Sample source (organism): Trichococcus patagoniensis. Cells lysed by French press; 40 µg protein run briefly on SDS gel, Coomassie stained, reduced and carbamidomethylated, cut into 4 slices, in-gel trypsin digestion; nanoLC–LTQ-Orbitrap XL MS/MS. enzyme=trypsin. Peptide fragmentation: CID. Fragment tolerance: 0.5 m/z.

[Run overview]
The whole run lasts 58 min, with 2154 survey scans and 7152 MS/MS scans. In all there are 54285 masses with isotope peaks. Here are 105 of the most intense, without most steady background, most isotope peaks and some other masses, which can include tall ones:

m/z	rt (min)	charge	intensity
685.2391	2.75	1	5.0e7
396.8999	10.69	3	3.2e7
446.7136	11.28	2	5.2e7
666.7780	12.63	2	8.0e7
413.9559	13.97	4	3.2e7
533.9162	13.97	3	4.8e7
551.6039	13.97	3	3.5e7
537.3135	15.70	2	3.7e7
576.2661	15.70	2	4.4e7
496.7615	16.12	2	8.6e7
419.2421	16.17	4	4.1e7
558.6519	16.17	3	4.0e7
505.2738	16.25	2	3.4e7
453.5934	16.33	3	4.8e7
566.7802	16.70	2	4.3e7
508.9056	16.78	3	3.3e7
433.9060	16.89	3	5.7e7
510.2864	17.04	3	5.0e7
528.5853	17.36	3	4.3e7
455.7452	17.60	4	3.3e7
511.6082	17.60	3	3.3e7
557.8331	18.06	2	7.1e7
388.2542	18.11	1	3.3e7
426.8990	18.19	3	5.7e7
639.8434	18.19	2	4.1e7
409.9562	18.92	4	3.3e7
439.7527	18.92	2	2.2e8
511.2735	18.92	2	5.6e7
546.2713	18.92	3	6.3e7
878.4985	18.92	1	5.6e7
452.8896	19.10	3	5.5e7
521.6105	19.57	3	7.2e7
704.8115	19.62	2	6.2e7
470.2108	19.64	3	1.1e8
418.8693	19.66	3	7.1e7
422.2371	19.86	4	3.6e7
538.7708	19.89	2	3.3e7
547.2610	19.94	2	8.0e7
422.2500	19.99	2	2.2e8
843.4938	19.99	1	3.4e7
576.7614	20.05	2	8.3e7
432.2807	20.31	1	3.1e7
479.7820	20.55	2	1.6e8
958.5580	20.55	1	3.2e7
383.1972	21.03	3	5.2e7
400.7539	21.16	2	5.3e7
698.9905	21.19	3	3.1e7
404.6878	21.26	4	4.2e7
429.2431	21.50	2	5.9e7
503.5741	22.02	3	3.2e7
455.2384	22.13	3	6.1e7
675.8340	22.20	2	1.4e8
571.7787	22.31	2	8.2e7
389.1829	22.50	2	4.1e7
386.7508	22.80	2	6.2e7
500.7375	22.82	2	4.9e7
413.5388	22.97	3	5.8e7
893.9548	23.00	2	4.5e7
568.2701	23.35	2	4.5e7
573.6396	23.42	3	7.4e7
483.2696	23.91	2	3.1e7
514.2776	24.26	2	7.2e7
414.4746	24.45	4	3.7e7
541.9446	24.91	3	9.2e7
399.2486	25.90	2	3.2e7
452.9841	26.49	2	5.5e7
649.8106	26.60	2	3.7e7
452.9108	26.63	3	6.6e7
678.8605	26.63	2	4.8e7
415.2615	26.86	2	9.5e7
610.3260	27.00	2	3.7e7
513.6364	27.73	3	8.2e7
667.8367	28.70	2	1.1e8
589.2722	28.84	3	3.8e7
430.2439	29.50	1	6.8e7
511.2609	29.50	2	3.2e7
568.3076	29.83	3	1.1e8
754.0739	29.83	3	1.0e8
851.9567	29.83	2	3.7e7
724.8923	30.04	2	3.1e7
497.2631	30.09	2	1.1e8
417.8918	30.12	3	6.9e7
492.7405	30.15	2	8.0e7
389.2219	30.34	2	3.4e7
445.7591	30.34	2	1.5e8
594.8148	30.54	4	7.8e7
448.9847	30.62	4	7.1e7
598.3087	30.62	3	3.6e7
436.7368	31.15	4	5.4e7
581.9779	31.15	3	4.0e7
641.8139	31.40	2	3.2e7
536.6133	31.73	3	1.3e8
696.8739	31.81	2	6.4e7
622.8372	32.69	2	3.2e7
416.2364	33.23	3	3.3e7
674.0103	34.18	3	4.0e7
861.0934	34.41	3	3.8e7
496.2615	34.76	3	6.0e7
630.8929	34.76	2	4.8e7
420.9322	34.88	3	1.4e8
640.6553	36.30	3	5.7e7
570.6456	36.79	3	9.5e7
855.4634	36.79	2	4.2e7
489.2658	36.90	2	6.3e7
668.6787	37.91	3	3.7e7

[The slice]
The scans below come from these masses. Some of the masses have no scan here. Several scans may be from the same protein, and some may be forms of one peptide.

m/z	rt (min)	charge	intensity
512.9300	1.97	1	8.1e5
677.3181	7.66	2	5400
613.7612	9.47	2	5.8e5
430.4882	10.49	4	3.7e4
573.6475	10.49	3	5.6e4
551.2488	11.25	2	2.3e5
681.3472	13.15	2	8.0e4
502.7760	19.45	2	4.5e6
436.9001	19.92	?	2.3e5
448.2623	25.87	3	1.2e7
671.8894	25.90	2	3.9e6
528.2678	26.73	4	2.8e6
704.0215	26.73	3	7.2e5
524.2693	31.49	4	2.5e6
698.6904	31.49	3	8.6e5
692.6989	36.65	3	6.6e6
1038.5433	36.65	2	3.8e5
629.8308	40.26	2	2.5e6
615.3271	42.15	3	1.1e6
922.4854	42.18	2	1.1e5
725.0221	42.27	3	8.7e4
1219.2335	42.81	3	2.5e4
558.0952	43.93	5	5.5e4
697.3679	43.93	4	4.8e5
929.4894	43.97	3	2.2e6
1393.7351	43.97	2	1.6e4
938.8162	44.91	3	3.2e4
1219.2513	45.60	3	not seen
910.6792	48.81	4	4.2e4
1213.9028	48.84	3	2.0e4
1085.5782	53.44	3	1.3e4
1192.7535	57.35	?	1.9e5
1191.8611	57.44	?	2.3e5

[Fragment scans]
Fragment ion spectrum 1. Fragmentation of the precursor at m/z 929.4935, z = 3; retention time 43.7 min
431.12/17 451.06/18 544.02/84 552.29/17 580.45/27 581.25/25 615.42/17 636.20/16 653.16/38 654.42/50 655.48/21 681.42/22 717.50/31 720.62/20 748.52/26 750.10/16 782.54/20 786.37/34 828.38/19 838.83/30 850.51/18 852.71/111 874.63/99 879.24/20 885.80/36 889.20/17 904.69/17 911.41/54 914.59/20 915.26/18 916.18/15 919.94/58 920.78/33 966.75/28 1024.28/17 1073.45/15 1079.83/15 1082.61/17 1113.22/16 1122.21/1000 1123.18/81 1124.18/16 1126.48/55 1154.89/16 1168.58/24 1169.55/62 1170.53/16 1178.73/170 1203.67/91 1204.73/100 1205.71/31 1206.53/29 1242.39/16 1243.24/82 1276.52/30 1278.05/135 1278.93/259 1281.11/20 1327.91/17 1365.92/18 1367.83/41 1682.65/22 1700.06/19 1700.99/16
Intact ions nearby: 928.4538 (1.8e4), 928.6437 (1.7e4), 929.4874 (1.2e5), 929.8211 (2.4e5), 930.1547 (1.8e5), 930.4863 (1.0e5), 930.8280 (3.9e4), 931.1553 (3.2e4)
Best candidate: MVAELPVDALAEDAPVYYKPTAVPAR
Posterior probability: 90%
From: Phosphoribosylformylglycinamidine synthase subunit PurL (purL, A0A2T5IIH5)
Ions assigned: 544.02 = b5+ | 681.42 = y12++ | 748.52 = y21+++ | 786.37 = y22+++ | 838.83 = y15++ | 852.71 = y24+++ | 874.63 = y16++ | 966.75 = y18++ | 1122.21 = y21++ | 1169.55 = y22-H2O++ | 1178.73 = y22++ | 1243.24 = y23++ | 1278.93 = y24++

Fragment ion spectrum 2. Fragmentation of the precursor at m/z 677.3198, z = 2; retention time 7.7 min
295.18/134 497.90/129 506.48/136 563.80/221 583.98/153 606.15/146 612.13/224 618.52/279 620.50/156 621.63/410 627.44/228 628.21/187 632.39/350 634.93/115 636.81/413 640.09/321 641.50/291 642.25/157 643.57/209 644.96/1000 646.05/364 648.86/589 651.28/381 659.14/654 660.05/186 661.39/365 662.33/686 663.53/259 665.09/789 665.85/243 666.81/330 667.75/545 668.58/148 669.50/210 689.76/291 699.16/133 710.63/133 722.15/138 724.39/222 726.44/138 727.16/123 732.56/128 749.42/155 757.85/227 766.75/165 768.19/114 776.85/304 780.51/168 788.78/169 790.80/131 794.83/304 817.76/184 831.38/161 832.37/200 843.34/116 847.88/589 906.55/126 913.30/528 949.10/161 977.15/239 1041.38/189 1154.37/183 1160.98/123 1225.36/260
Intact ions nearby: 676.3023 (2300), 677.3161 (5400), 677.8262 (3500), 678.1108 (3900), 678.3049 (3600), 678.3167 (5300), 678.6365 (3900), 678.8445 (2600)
Best candidate: KAIAM(+15.99)TTDC(+57.02)NGR
Posterior probability: 90%
From: Phosphoribosylformylglycinamidine synthase subunit PurL (purL, A0A2T5IIH5)
Ions assigned: 295.18 = b3-H2O+ | 506.48 = y4+ | 632.39 = b6+ | 722.15 = y6+ | 831.38 = b8-NH3+ | 1041.38 = y9+ | 1154.37 = y10+

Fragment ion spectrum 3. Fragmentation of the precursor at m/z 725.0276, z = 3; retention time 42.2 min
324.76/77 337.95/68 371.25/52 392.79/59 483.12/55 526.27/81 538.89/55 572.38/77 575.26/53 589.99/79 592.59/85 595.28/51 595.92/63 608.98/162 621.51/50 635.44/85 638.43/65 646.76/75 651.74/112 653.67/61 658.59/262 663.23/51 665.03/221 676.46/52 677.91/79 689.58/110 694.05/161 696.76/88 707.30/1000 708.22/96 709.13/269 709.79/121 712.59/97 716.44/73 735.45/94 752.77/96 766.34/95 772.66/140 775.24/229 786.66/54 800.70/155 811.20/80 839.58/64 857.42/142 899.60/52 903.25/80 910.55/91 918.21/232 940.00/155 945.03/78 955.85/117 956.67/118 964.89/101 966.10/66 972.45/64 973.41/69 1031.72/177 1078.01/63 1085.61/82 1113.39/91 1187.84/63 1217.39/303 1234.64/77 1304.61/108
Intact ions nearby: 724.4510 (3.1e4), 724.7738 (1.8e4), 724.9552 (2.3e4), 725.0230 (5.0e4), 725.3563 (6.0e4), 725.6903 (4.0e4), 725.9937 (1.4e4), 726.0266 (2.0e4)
Best candidate: KYELDAVVIGEVTDDGMYR
Posterior probability: 99%
From: Phosphoribosylformylglycinamidine synthase subunit PurL (purL, A0A2T5IIH5)
Ions assigned: 526.27 = y4+ | 677.91 = y12++ | 709.79 = b13++ | 857.42 = y7+ | 956.67 = y8+ | 1031.72 = b9+ | 1085.61 = y9+ | 1217.39 = b11+

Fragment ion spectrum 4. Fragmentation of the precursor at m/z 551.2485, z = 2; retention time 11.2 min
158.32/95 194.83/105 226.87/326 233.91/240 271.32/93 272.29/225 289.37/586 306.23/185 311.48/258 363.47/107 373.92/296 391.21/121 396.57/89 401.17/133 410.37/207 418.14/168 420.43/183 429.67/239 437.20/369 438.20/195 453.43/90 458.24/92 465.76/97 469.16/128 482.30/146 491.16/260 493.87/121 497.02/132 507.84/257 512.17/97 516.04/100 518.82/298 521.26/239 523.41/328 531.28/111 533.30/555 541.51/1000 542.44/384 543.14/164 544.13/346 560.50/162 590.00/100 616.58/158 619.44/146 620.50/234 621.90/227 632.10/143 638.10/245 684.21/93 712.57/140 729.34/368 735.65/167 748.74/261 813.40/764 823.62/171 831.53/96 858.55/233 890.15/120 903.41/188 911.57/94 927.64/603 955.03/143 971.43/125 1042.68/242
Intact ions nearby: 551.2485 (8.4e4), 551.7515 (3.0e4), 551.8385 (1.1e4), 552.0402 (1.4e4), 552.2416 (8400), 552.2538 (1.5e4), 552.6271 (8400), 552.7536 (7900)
Best candidate: unknown

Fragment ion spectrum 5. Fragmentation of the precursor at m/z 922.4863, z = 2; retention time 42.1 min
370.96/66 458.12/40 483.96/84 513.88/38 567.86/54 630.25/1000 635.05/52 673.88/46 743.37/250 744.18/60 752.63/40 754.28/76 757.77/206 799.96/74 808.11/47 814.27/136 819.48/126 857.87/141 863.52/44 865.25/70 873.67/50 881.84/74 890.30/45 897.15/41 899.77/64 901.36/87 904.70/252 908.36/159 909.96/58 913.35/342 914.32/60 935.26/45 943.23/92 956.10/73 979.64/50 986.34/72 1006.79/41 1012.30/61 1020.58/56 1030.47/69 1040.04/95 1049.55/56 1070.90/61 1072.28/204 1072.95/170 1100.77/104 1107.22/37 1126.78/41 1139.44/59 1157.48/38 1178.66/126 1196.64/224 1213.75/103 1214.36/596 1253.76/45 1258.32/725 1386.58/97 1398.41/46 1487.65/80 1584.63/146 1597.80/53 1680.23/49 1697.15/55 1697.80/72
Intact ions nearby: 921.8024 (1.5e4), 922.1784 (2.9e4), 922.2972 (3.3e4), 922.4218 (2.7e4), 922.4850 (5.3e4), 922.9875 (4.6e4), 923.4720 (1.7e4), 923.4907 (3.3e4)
Best candidate: EVQTKWEEAIPC(+57.02)LLK
Posterior probability: 99%
From: Phosphoribosylformylglycinamidine synthase subunit PurL (purL, A0A2T5IIH5)
Ions assigned: 458.12 = b4+ | 630.25 = y5+ | 743.37 = y6+ | 754.28 = b6-H2O+ | 814.27 = y7+ | 857.87 = y14++ | 901.36 = b7+ | 913.35 = precursor-H2O++ | 943.23 = y8+ | 1012.30 = b8-H2O+ | 1030.47 = b8+ | 1072.28 = y9+ | 1196.64 = b10-H2O+ | 1214.36 = b10+ | 1258.32 = y10+ | 1386.58 = y11+ | 1487.65 = y12+ | 1584.63 = b13+ | 1597.80 = y13-H2O+

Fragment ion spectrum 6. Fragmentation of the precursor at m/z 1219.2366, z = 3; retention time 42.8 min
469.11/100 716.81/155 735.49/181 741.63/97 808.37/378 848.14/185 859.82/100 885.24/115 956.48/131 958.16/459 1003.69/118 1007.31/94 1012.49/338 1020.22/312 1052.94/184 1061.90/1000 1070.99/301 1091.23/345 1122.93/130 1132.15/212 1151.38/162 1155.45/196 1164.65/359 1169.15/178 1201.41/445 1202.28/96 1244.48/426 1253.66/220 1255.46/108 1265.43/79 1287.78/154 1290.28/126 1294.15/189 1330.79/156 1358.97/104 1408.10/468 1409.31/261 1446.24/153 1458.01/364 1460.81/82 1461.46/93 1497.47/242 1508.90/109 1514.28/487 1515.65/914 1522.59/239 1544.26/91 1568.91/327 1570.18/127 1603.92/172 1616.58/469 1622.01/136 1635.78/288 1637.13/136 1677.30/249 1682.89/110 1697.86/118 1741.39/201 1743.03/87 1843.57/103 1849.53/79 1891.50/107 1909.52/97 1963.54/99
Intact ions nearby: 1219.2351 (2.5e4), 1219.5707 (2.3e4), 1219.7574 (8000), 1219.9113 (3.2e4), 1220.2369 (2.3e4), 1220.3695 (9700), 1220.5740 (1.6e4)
Best candidate: AGSGLLLNLDDVPQRETEMTPYEMM(+15.99)LSESQER
Posterior probability: 55%
Could also be: AGSGLLLNLDDVPQRETEMTPYEM(+15.99)MLSESQER (35%)
Too few site-determining ions to place the modification firmly.
From: Phosphoribosylformylglycinamidine synthase subunit PurL (purL, A0A2T5IIH5)
Ions assigned (first sequence): 735.49 = y6+ | 1020.22 = b19++ | 1070.99 = b20++ | 1091.23 = y27+++ | 1132.15 = y18++ | 1201.41 = b22++ | 1244.48 = y20++ | 1255.46 = y10+ | 1294.15 = y21++ | 1461.46 = b26++ | 1515.65 = y12+ | 1522.59 = y25++ | 1568.91 = b28++ | 1570.18 = y26-H2O++ | 1603.92 = b29-H2O++ | 1616.58 = y13+ | 1635.78 = y27++ | 1741.39 = b31++

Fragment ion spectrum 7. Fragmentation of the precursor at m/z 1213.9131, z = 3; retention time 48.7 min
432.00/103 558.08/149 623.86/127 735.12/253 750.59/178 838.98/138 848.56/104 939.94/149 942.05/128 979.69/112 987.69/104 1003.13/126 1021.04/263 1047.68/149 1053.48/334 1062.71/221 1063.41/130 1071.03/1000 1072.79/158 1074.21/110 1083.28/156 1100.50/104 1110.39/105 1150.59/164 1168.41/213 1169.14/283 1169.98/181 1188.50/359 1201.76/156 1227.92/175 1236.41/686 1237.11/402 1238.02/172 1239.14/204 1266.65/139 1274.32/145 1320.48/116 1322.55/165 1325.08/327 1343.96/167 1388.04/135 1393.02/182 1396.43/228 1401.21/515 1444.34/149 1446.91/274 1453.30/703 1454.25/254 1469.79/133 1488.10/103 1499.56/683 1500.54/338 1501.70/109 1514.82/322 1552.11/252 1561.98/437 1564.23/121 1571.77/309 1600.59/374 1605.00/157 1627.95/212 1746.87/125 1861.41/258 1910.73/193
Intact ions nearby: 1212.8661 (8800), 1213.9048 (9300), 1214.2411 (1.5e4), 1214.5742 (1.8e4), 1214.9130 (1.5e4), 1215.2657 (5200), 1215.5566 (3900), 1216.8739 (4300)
Best candidate: AGSGLLLNLDDVPQRETEMTPYEMMLSESQER
Posterior probability: 90%
From: Phosphoribosylformylglycinamidine synthase subunit PurL (purL, A0A2T5IIH5)
Ions assigned: 432.00 = y3+ | 735.12 = y6+ | 1047.68 = y26+++ | 1071.03 = b20++ | 1110.39 = y9+ | 1150.59 = b12-H2O+ | 1168.41 = b12+ | 1188.50 = y19++ | 1236.41 = y20++ | 1343.96 = y22++ | 1396.43 = b25++ | 1401.21 = y23++ | 1444.34 = b26-H2O++ | 1453.30 = b26++ | 1499.56 = y12+ | 1500.54 = y12+ isotope | 1514.82 = y25++ | 1552.11 = b28-H2O++ | 1600.59 = y13+ | 1605.00 = b29++ | 1627.95 = y27++

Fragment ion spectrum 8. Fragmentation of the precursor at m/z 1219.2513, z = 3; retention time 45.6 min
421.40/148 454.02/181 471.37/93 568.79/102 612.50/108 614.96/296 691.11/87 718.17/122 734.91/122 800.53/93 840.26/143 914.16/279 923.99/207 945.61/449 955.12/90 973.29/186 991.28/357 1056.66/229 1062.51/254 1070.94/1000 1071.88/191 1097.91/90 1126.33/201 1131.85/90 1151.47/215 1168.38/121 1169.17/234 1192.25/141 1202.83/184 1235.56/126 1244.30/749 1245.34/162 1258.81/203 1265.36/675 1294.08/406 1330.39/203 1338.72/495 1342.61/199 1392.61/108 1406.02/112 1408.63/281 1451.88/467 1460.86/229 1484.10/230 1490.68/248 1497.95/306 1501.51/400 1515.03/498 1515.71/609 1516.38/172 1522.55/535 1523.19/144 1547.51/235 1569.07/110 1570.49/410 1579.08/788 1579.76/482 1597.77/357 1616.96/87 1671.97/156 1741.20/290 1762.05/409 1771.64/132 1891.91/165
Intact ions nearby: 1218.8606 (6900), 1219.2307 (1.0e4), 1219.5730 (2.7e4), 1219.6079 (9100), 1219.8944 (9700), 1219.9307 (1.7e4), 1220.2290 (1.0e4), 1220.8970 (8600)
Relative to scan 7, the neutral mass is about 16.01 Da heavier. Recurring here: scan 7's b20++. Shifted by that mass, divided by the ion's charge: that scan's y9+ to 1126.33, y12+ to 1515.71, y20++ to 1244.30, y25++ to 1522.55.
Best candidate: AGSGLLLNLDDVPQRETEMTPYEM(+15.99)MLSESQER
Posterior probability: 65%
Could also be: AGSGLLLNLDDVPQRETEMTPYEMM(+15.99)LSESQER (25%)
Too few site-determining ions to place the modification firmly.
From: Phosphoribosylformylglycinamidine synthase subunit PurL (purL, A0A2T5IIH5)
Ions assigned (first sequence): 471.37 = a6+ | 612.50 = b7+ | 840.26 = b16++ | 955.12 = b18++ | 1062.51 = b20-NH3++ or b20-H2O++ | 1070.94 = b20++ | 1126.33 = y9+ | 1131.85 = y18++ | 1192.25 = b22-H2O++ | 1235.56 = y20-H2O++ | 1244.30 = y20++ | 1294.08 = y21++ | 1330.39 = b24-H2O++ | 1342.61 = y22-H2O++ | 1515.71 = y12+ | 1522.55 = y25++ | 1569.07 = b28++ | 1579.08 = y26++ | 1741.20 = b31++

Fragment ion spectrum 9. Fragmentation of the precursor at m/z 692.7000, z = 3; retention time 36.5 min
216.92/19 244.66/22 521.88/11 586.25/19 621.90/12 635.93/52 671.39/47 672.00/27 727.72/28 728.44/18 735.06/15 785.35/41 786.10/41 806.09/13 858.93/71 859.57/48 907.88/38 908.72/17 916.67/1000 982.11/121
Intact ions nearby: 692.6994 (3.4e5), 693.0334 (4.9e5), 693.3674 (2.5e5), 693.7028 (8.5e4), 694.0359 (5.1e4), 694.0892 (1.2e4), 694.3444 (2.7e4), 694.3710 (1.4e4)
Best candidate: LMDFDLAVEKQNQANVLK
Posterior probability: 99%
From: Phosphoribosylformylglycinamidine synthase subunit PurL (purL, A0A2T5IIH5)
Ions assigned: 244.66 = b2+ | 635.93 = y11++ | 671.39 = y12++ | 672.00 = y6+ | 727.72 = y13++ | 735.06 = b6+ | 785.35 = y14++ | 786.10 = y7+ | 806.09 = b7+ | 859.57 = b15++ | 916.67 = y16++ | 982.11 = y17++

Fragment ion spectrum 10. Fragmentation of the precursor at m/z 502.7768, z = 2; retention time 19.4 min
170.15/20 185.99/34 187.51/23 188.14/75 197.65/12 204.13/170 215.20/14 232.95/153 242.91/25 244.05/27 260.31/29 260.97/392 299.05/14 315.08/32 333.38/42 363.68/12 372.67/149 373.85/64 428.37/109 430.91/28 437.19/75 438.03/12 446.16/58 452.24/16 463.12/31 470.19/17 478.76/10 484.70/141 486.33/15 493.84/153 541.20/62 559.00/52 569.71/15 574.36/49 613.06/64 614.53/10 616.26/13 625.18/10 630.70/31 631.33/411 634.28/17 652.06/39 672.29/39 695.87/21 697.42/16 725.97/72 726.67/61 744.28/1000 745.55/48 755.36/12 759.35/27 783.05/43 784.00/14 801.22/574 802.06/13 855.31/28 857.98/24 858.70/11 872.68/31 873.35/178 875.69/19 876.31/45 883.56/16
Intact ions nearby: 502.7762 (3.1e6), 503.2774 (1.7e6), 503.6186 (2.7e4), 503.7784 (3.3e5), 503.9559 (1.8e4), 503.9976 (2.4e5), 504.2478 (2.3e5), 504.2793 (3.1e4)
Best candidate: MELGKIEGK
Posterior probability: 99%
From: Phosphoribosylformylglycinamidine synthase subunit PurL (purL, A0A2T5IIH5)
Ions assigned: 185.99 = y2-H2O+ | 204.13 = y2+ | 232.95 = a2+ | 242.91 = b2-H2O+ | 260.97 = b2+ | 315.08 = y3-H2O+ | 372.67 = y7++ | 428.37 = y8-H2O++ | 430.91 = b4+ | 437.19 = y8++ | 446.16 = y4+ | 493.84 = precursor-H2O++ | 541.20 = b5-H2O+ | 559.00 = b5+ | 574.36 = y5+ | 631.33 = y6+ | 672.29 = b6+ | 744.28 = y7+ | 801.22 = b7+ | 802.06 = b7+ isotope | 855.31 = y8-H2O+ | 873.35 = y8+

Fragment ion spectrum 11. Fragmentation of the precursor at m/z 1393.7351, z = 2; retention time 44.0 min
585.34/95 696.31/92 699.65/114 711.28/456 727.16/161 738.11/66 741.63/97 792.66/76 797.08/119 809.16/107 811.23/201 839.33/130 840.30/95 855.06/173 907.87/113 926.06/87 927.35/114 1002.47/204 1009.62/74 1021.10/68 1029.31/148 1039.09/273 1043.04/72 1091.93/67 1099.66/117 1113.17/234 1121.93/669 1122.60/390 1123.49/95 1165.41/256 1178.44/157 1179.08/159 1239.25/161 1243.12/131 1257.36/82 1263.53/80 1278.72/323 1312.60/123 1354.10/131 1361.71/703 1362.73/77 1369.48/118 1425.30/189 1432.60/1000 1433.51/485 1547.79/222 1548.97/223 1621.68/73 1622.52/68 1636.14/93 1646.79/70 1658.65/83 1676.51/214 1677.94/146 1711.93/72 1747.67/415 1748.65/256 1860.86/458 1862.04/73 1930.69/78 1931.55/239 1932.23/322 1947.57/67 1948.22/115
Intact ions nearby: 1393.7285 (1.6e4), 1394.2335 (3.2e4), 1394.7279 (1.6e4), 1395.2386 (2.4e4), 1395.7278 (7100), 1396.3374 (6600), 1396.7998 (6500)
Same neutral mass as scan 1, in a different charge state and at about the same time. Recurring here: that scan's y21++, y22++, y23++ and y24++.
Best candidate: MVAELPVDALAEDAPVYYKPTAVPAR
Posterior probability: 99%
From: Phosphoribosylformylglycinamidine synthase subunit PurL (purL, A0A2T5IIH5)
Ions assigned: 711.28 = y7+ | 839.33 = y8+ | 855.06 = b8+ | 926.06 = b9+ | 1002.47 = y9+ | 1021.10 = b10-H2O+ | 1039.09 = b10+ | 1121.93 = y21++ | 1165.41 = y10+ | 1178.44 = y22++ | 1239.25 = b12+ | 1243.12 = y23++ | 1278.72 = y24++ | 1361.71 = y12+ | 1362.73 = y12+ isotope | 1425.30 = b14+ | 1432.60 = y13+ | 1433.51 = y13+ isotope | 1547.79 = y14+ | 1548.97 = y14+ isotope | 1621.68 = b16+ | 1622.52 = b16+ isotope | 1658.65 = y15-H2O+ | 1676.51 = y15+ | 1747.67 = y16+ | 1748.65 = y16+ isotope | 1860.86 = y17+ | 1862.04 = y17+ isotope | 1930.69 = b18-NH3+ | 1947.57 = b18+

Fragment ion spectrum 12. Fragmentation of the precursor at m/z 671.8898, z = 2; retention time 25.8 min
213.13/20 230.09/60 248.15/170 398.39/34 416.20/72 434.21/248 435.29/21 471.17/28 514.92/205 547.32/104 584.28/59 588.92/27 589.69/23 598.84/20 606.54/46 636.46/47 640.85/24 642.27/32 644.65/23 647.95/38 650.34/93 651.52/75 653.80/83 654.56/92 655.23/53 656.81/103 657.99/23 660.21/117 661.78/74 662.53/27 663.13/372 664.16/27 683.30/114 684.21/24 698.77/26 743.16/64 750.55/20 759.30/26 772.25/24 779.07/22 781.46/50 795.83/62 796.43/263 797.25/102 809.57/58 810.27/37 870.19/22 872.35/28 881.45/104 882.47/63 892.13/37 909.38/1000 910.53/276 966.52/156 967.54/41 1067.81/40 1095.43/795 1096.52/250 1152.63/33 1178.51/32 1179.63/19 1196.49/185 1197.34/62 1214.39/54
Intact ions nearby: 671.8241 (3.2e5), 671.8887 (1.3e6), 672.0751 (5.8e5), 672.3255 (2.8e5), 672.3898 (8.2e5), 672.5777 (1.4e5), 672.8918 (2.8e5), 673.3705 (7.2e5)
Best candidate: AAGDRIVLIGETK
Posterior probability: 99%
From: Phosphoribosylformylglycinamidine synthase subunit PurL (purL, A0A2T5IIH5)
Ions assigned: 230.09 = y2-H2O+ | 248.15 = y2+ | 416.20 = y4-H2O+ | 434.21 = y4+ | 435.29 = y4+ isotope | 471.17 = b5+ | 514.92 = y9++ | 547.32 = y5+ | 584.28 = b6+ | 636.46 = y12++ | 642.27 = y6-H2O+ | 660.21 = y6+ | 663.13 = precursor-H2O++ | 683.30 = b7+ | 684.21 = b7+ isotope | 759.30 = y7+ | 796.43 = b8+ | 797.25 = b8+ isotope | 872.35 = y8+ | 881.45 = a9+ | 909.38 = b9+ | 910.53 = b9+ isotope | 966.52 = b10+ | 967.54 = b10+ isotope | 1095.43 = b11+ | 1096.52 = b11+ isotope | 1178.51 = b12-H2O+ | 1196.49 = b12+ | 1197.34 = b12+ isotope

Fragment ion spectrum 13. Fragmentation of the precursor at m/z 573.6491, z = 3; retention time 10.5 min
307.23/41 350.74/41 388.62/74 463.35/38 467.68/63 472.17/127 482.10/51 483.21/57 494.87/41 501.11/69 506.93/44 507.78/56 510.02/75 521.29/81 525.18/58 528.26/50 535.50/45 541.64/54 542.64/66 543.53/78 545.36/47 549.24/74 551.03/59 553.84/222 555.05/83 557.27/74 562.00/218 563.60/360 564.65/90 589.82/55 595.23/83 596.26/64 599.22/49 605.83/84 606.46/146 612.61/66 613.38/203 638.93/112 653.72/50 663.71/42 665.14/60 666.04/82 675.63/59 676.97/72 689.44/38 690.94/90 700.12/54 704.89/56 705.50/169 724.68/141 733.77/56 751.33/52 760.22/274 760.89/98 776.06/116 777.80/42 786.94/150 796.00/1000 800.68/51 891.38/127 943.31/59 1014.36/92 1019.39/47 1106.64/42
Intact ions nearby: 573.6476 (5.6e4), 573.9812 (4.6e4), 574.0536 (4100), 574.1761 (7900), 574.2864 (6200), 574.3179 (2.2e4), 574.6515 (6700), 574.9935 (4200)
Best candidate: KAAATVASQDAVTEKTK
Posterior probability: 99%
From: ATP-binding cassette subfamily F protein uup (C8U37_1084, A0A2T5IKT8)
Ions assigned: 350.74 = b8++ | 472.17 = b10++ | 507.78 = b11++ | 553.84 = y10++ | 557.27 = b12++ | 595.23 = b7-H2O+ | 606.46 = y5+ | 613.38 = b7+ | 638.93 = y12++ | 689.44 = y13++ | 705.50 = y6+ | 724.68 = y14++ | 760.22 = y15++ | 786.94 = b16++ or y16-H2O++ | 796.00 = y16++ | 891.38 = y8+ | 943.31 = b10+ | 1014.36 = b11+ | 1019.39 = y9+ | 1106.64 = y10+

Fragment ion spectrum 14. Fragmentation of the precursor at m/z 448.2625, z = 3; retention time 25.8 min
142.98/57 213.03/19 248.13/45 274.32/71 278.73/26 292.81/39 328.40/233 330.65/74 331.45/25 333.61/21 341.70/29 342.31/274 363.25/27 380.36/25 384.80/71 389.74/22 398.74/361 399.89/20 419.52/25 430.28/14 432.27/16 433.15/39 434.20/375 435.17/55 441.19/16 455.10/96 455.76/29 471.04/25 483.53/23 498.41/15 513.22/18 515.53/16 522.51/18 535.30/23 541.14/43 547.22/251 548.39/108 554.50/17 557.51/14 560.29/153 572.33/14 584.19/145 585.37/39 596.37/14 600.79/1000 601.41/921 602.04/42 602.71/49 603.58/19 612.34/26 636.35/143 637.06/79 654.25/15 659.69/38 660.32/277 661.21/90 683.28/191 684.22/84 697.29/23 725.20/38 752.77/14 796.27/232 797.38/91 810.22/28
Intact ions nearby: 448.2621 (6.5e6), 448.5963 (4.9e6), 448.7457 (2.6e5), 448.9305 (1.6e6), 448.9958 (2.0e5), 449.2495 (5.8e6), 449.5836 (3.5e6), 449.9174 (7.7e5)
The same neutral mass as scan 12, at another charge and at about the same time. Shared peaks include that scan's b6+, b7+, b8+, y2+, y4+, y5+, y6+ and y12++.
Best candidate: AAGDRIVLIGETK
Posterior probability: 99%
From: Phosphoribosylformylglycinamidine synthase subunit PurL (purL, A0A2T5IIH5)
Ions assigned: 142.98 = b2+ | 248.13 = y2+ | 292.81 = b6++ | 330.65 = y6++ | 342.31 = b7++ | 380.36 = y7++ | 398.74 = b8++ | 434.20 = y4+ | 435.17 = y4+ isotope | 455.10 = b9++ | 471.04 = b5+ | 547.22 = y5+ | 584.19 = b6+ | 585.37 = b6+ isotope | 600.79 = y11++ | 636.35 = y12++ | 660.32 = y6+ | 661.21 = y6+ isotope | 683.28 = b7+ | 684.22 = b7+ isotope | 796.27 = b8+ | 797.38 = b8+ isotope

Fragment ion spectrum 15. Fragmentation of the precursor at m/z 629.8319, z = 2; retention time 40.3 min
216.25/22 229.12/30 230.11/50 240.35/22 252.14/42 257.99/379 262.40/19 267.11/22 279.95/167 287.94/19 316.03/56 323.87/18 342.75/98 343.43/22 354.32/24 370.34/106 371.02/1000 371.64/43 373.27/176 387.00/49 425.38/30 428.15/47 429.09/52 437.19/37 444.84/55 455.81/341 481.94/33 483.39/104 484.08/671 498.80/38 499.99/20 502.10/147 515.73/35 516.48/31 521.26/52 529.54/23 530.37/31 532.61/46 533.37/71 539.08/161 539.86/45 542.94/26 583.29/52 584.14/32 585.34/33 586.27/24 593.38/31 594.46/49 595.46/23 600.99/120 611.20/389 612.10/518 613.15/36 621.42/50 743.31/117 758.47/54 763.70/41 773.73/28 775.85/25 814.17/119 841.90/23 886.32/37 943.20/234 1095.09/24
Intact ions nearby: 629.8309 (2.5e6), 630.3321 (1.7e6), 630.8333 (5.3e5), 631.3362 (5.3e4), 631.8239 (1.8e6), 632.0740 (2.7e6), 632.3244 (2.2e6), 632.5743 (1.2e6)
Compared with scan 5, this peptide measures about 585.31 Da lighter. The peaks in common include that scan's y6+, y7+ and y8+. Shifted by that mass: scan 5's b7+ to 316.03 (b2+ here).
Best candidate: WEEAIPC(+57.02)LLK
Posterior probability: 95%
From: Phosphoribosylformylglycinamidine synthase subunit PurL (purL, A0A2T5IIH5)
Ions assigned: 287.94 = a2+ | 316.03 = b2+ | 373.27 = y3+ | 533.37 = y4+ | 611.20 = b5-H2O+ | 743.31 = y6+ | 814.17 = y7+ | 886.32 = b7+ | 943.20 = y8+

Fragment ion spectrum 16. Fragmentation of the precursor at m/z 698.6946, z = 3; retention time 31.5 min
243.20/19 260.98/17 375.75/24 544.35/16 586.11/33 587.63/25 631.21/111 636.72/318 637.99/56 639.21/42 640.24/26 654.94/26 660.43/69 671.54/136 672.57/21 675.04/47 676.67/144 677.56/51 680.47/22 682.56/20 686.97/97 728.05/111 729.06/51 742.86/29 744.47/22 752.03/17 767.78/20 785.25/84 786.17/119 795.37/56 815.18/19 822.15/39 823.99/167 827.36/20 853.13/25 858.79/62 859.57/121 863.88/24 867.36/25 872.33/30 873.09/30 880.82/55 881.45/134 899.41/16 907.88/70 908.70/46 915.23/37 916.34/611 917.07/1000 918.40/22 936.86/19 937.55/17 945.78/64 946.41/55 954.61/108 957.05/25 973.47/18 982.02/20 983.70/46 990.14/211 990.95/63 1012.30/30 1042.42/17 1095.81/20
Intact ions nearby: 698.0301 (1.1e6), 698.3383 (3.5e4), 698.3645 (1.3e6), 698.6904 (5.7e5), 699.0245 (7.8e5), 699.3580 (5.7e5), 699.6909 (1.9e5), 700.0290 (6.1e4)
Best candidate: ADFNGSELQKMELGKIEGK
Posterior probability: 99%
From: Phosphoribosylformylglycinamidine synthase subunit PurL (purL, A0A2T5IIH5)
Ions assigned: 636.72 = y17+++ | 744.47 = y7+ | 795.37 = y14++ | 823.99 = y15++ | 881.45 = b16++ or y16++ | 954.61 = y17++ | 1012.30 = y18++

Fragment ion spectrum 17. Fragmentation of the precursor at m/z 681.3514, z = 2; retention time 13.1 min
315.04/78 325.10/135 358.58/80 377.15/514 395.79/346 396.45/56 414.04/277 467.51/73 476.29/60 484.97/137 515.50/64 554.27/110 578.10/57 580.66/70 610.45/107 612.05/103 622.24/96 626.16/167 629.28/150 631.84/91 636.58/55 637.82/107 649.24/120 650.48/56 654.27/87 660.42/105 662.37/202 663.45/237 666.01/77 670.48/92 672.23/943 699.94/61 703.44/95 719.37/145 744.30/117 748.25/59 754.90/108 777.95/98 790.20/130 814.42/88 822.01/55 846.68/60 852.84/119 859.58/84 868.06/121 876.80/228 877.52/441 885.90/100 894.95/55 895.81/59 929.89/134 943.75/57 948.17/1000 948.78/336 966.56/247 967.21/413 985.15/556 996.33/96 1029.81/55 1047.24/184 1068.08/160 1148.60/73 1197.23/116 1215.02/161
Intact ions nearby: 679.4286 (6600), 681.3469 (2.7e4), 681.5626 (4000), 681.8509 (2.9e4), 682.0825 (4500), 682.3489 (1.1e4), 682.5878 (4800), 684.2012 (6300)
Best candidate: AAATVASQDAVTEK
Posterior probability: 99%
From: ATP-binding cassette subfamily F protein uup (C8U37_1084, A0A2T5IKT8)
Ions assigned: 315.04 = b4+ | 377.15 = y3+ | 395.79 = y7++ | 414.04 = b5+ | 476.29 = y4+ | 484.97 = b6+ | 554.27 = b7-H2O+ | 610.45 = y12++ | 662.37 = y6+ | 672.23 = precursor-H2O++ | 790.20 = y7+ | 877.52 = y8+ | 948.17 = y9+ | 967.21 = b11-H2O+ | 985.15 = b11+ | 1047.24 = y10+ | 1148.60 = y11+

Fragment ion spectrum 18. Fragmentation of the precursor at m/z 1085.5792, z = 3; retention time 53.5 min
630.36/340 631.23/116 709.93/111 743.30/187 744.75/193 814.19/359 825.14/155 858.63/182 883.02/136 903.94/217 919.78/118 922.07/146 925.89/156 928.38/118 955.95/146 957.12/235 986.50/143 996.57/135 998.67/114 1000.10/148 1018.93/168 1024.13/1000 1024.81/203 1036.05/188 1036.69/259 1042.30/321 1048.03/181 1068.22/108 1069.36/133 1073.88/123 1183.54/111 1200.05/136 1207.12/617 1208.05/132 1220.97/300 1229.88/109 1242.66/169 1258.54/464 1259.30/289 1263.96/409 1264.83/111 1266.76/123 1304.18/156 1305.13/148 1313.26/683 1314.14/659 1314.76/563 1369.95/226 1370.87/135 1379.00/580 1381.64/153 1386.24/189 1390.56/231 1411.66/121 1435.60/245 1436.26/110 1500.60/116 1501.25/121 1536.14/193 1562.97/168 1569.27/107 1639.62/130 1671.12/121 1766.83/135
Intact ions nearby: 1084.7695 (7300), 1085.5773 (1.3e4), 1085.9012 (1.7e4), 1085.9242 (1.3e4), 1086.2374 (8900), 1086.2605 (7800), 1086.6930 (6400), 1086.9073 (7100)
Against scan 5, this peptide measures about 1410.76 Da heavier. Recurring here: that scan's y5+, y6+, y7+ and y10+.
Best candidate: IAAENETINLDVKEVQTKWEEAIPC(+57.02)LLK
Posterior probability: 99%
From: Phosphoribosylformylglycinamidine synthase subunit PurL (purL, A0A2T5IIH5)
Ions assigned: 630.36 = y5+ | 631.23 = y5+ isotope | 743.30 = y6+ | 814.19 = y7+ | 925.89 = b17-H2O++ | 928.38 = a9+ | 986.50 = y16++ | 1024.13 = y26+++ | 1036.05 = y17++ | 1048.03 = y27+++ | 1069.36 = b10+ | 1207.12 = y20++ | 1220.97 = b21++ | 1258.54 = y10+ | 1263.96 = y21++ | 1304.18 = b23-H2O++ | 1313.26 = b23++ | 1379.00 = y23++ | 1411.66 = b13+ | 1435.60 = y24++ | 1500.60 = y25++ | 1536.14 = y26++ | 1639.62 = b15+

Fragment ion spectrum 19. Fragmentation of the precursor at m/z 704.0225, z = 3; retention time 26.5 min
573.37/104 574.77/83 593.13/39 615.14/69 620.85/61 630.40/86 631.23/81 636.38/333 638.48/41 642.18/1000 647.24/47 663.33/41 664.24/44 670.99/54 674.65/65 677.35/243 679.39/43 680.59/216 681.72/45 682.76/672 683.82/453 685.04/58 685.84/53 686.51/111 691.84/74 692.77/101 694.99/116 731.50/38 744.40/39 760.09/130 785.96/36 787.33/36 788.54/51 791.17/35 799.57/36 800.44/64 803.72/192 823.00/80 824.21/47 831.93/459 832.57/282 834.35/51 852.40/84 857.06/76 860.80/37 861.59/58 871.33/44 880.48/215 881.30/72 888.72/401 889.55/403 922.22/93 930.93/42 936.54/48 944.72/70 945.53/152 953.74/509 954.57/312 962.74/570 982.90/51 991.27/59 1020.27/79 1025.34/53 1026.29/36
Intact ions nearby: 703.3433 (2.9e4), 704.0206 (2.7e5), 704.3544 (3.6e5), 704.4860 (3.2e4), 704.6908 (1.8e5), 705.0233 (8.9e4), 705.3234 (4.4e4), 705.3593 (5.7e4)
Relative to scan 16, the neutral mass is about 15.98 Da heavier. Shared peaks include that scan's y7+. Moved by the same mass, divided by the ion's charge: that scan's y14++ to 803.72, y15++ to 831.93, y17++ to 962.74, y17+++ to 642.18.
Best candidate: ADFNGSELQKM(+15.99)ELGKIEGK
Posterior probability: 99%
From: Phosphoribosylformylglycinamidine synthase subunit PurL (purL, A0A2T5IIH5)
Ions assigned: 574.77 = y10++ | 642.18 = y17+++ | 680.59 = y18+++ | 686.51 = y12-H2O++ | 744.40 = y7+ | 760.09 = y13++ or b14-H2O++ | 803.72 = y14++ | 823.00 = y15-H2O++ | 831.93 = y15++ | 834.35 = b8+ | 953.74 = b17++ or y17-H2O++ | 962.74 = y17++

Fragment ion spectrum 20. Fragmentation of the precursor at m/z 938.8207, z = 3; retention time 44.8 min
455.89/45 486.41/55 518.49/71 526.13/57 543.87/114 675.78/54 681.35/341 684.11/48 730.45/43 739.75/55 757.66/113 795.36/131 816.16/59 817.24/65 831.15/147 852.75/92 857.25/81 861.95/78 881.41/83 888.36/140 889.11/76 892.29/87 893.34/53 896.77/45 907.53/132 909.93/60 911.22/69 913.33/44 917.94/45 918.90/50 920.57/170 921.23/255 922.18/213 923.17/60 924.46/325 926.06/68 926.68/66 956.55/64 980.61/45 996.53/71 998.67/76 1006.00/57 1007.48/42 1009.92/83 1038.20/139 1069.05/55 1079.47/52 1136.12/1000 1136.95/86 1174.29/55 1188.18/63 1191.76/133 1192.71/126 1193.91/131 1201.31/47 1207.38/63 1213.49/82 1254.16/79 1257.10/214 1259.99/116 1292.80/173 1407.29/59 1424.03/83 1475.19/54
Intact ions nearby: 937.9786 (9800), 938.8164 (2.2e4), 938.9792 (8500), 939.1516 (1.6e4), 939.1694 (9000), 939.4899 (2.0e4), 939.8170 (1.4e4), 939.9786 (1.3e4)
Best candidate: MVAELPVDALAEDAPVYYKPT(+27.99)AVPAR
Posterior probability: 30%
From: Phosphoribosylformylglycinamidine synthase subunit PurL (purL, A0A2T5IIH5), if the peptide is right
Ions assigned: 888.36 = y16++ | 926.68 = b9+ | 980.61 = y18++ | 1038.20 = y19++ | 1136.12 = y21++ | 1193.91 = y10+ | 1257.10 = y23++ | 1292.80 = y11+

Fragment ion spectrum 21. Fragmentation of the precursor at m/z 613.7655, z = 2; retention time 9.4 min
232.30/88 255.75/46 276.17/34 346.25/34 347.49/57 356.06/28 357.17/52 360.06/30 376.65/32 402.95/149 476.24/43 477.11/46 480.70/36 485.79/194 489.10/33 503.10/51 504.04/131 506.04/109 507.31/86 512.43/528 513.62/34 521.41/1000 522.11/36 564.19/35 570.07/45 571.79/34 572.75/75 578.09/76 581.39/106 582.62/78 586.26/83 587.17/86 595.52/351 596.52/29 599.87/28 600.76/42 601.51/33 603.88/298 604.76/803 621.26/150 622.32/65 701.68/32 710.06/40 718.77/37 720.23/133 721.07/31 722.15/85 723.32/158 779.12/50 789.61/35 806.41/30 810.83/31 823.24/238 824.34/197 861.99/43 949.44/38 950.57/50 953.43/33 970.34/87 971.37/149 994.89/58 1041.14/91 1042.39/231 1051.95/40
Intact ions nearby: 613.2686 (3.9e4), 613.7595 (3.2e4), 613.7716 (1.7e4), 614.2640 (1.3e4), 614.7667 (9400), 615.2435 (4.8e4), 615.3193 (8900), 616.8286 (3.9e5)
Best candidate: AIAM(+15.99)TTDC(+57.02)N(+0.98)GR
Posterior probability: 95%
From: Phosphoribosylformylglycinamidine synthase subunit PurL (purL, A0A2T5IIH5)
Ions assigned: 232.30 = y2+ | 476.24 = a5+ | 504.04 = b5+ | 507.31 = y4+ | 521.41 = y9++ | 587.17 = b6-H2O+ | 604.76 = precursor-H2O++ | 720.23 = b7+ | 721.07 = b7+ isotope | 723.32 = y6+ | 806.41 = y7-H2O+ | 953.43 = y8-H2O+ | 971.37 = y8+ | 1042.39 = y9+

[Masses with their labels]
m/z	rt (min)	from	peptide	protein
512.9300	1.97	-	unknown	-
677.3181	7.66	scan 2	KAIAM(+15.99)TTDC(+57.02)NGR	purL
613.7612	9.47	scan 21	AIAM(+15.99)TTDC(+57.02)N(+0.98)GR	purL
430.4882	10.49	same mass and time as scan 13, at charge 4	KAAATVASQDAVTEKTK	ATP-binding cassette subfamily F protein uup (A0A2T5IKT8)
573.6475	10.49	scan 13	KAAATVASQDAVTEKTK	ATP-binding cassette subfamily F protein uup (A0A2T5IKT8)
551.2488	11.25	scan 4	unknown	-
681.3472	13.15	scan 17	AAATVASQDAVTEK	ATP-binding cassette subfamily F protein uup (A0A2T5IKT8)
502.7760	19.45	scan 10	MELGKIEGK	purL
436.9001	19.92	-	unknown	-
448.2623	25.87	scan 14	AAGDRIVLIGETK	purL
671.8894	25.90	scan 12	AAGDRIVLIGETK	purL
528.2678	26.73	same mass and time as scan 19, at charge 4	ADFNGSELQKM(+15.99)ELGKIEGK	purL
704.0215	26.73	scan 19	ADFNGSELQKM(+15.99)ELGKIEGK	purL
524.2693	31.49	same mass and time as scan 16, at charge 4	ADFNGSELQKMELGKIEGK	purL
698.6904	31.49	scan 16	ADFNGSELQKMELGKIEGK	purL
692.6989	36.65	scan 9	LMDFDLAVEKQNQANVLK	purL
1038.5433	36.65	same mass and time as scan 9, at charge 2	LMDFDLAVEKQNQANVLK	purL
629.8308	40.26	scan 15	WEEAIPC(+57.02)LLK	purL
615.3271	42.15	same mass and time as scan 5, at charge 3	EVQTKWEEAIPC(+57.02)LLK	purL
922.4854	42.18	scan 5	EVQTKWEEAIPC(+57.02)LLK	purL
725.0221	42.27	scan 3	KYELDAVVIGEVTDDGMYR	purL
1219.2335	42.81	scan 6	AGSGLLLNLDDVPQRETEMTPYEMM(+15.99)LSESQER (site uncertain)	purL
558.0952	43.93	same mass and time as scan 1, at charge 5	MVAELPVDALAEDAPVYYKPTAVPAR	purL
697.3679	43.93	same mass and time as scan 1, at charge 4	MVAELPVDALAEDAPVYYKPTAVPAR	purL
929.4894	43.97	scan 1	MVAELPVDALAEDAPVYYKPTAVPAR	purL
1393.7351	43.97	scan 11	MVAELPVDALAEDAPVYYKPTAVPAR	purL
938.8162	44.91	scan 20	MVAELPVDALAEDAPVYYKPT(+27.99)AVPAR (only a guess)	purL, if the peptide is right
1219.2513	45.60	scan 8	AGSGLLLNLDDVPQRETEMTPYEM(+15.99)MLSESQER (site uncertain)	purL
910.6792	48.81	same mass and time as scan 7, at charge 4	AGSGLLLNLDDVPQRETEMTPYEMMLSESQER	purL
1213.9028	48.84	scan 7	AGSGLLLNLDDVPQRETEMTPYEMMLSESQER	purL
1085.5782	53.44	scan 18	IAAENETINLDVKEVQTKWEEAIPC(+57.02)LLK	purL
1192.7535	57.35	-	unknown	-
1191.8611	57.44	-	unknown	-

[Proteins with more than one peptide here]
- Scans 1, 2, 3, 5, 6, 7, 8, 9, 10, 11, 12, 14, 15, 16, 18, 19 and 21: 12 peptides of Phosphoribosylformylglycinamidine synthase subunit PurL (purL, A0A2T5IIH5). These scans cover residues 292-323, 342-360, 367-392, 458-469, 577-626 and 712-739 of its 742 residues. Scan 20 may belong here too.
- Scans 13 and 17: 2 peptides of ATP-binding cassette subfamily F protein uup (C8U37_1084, A0A2T5IKT8). These scans cover residues 545-561 of its 631 residues.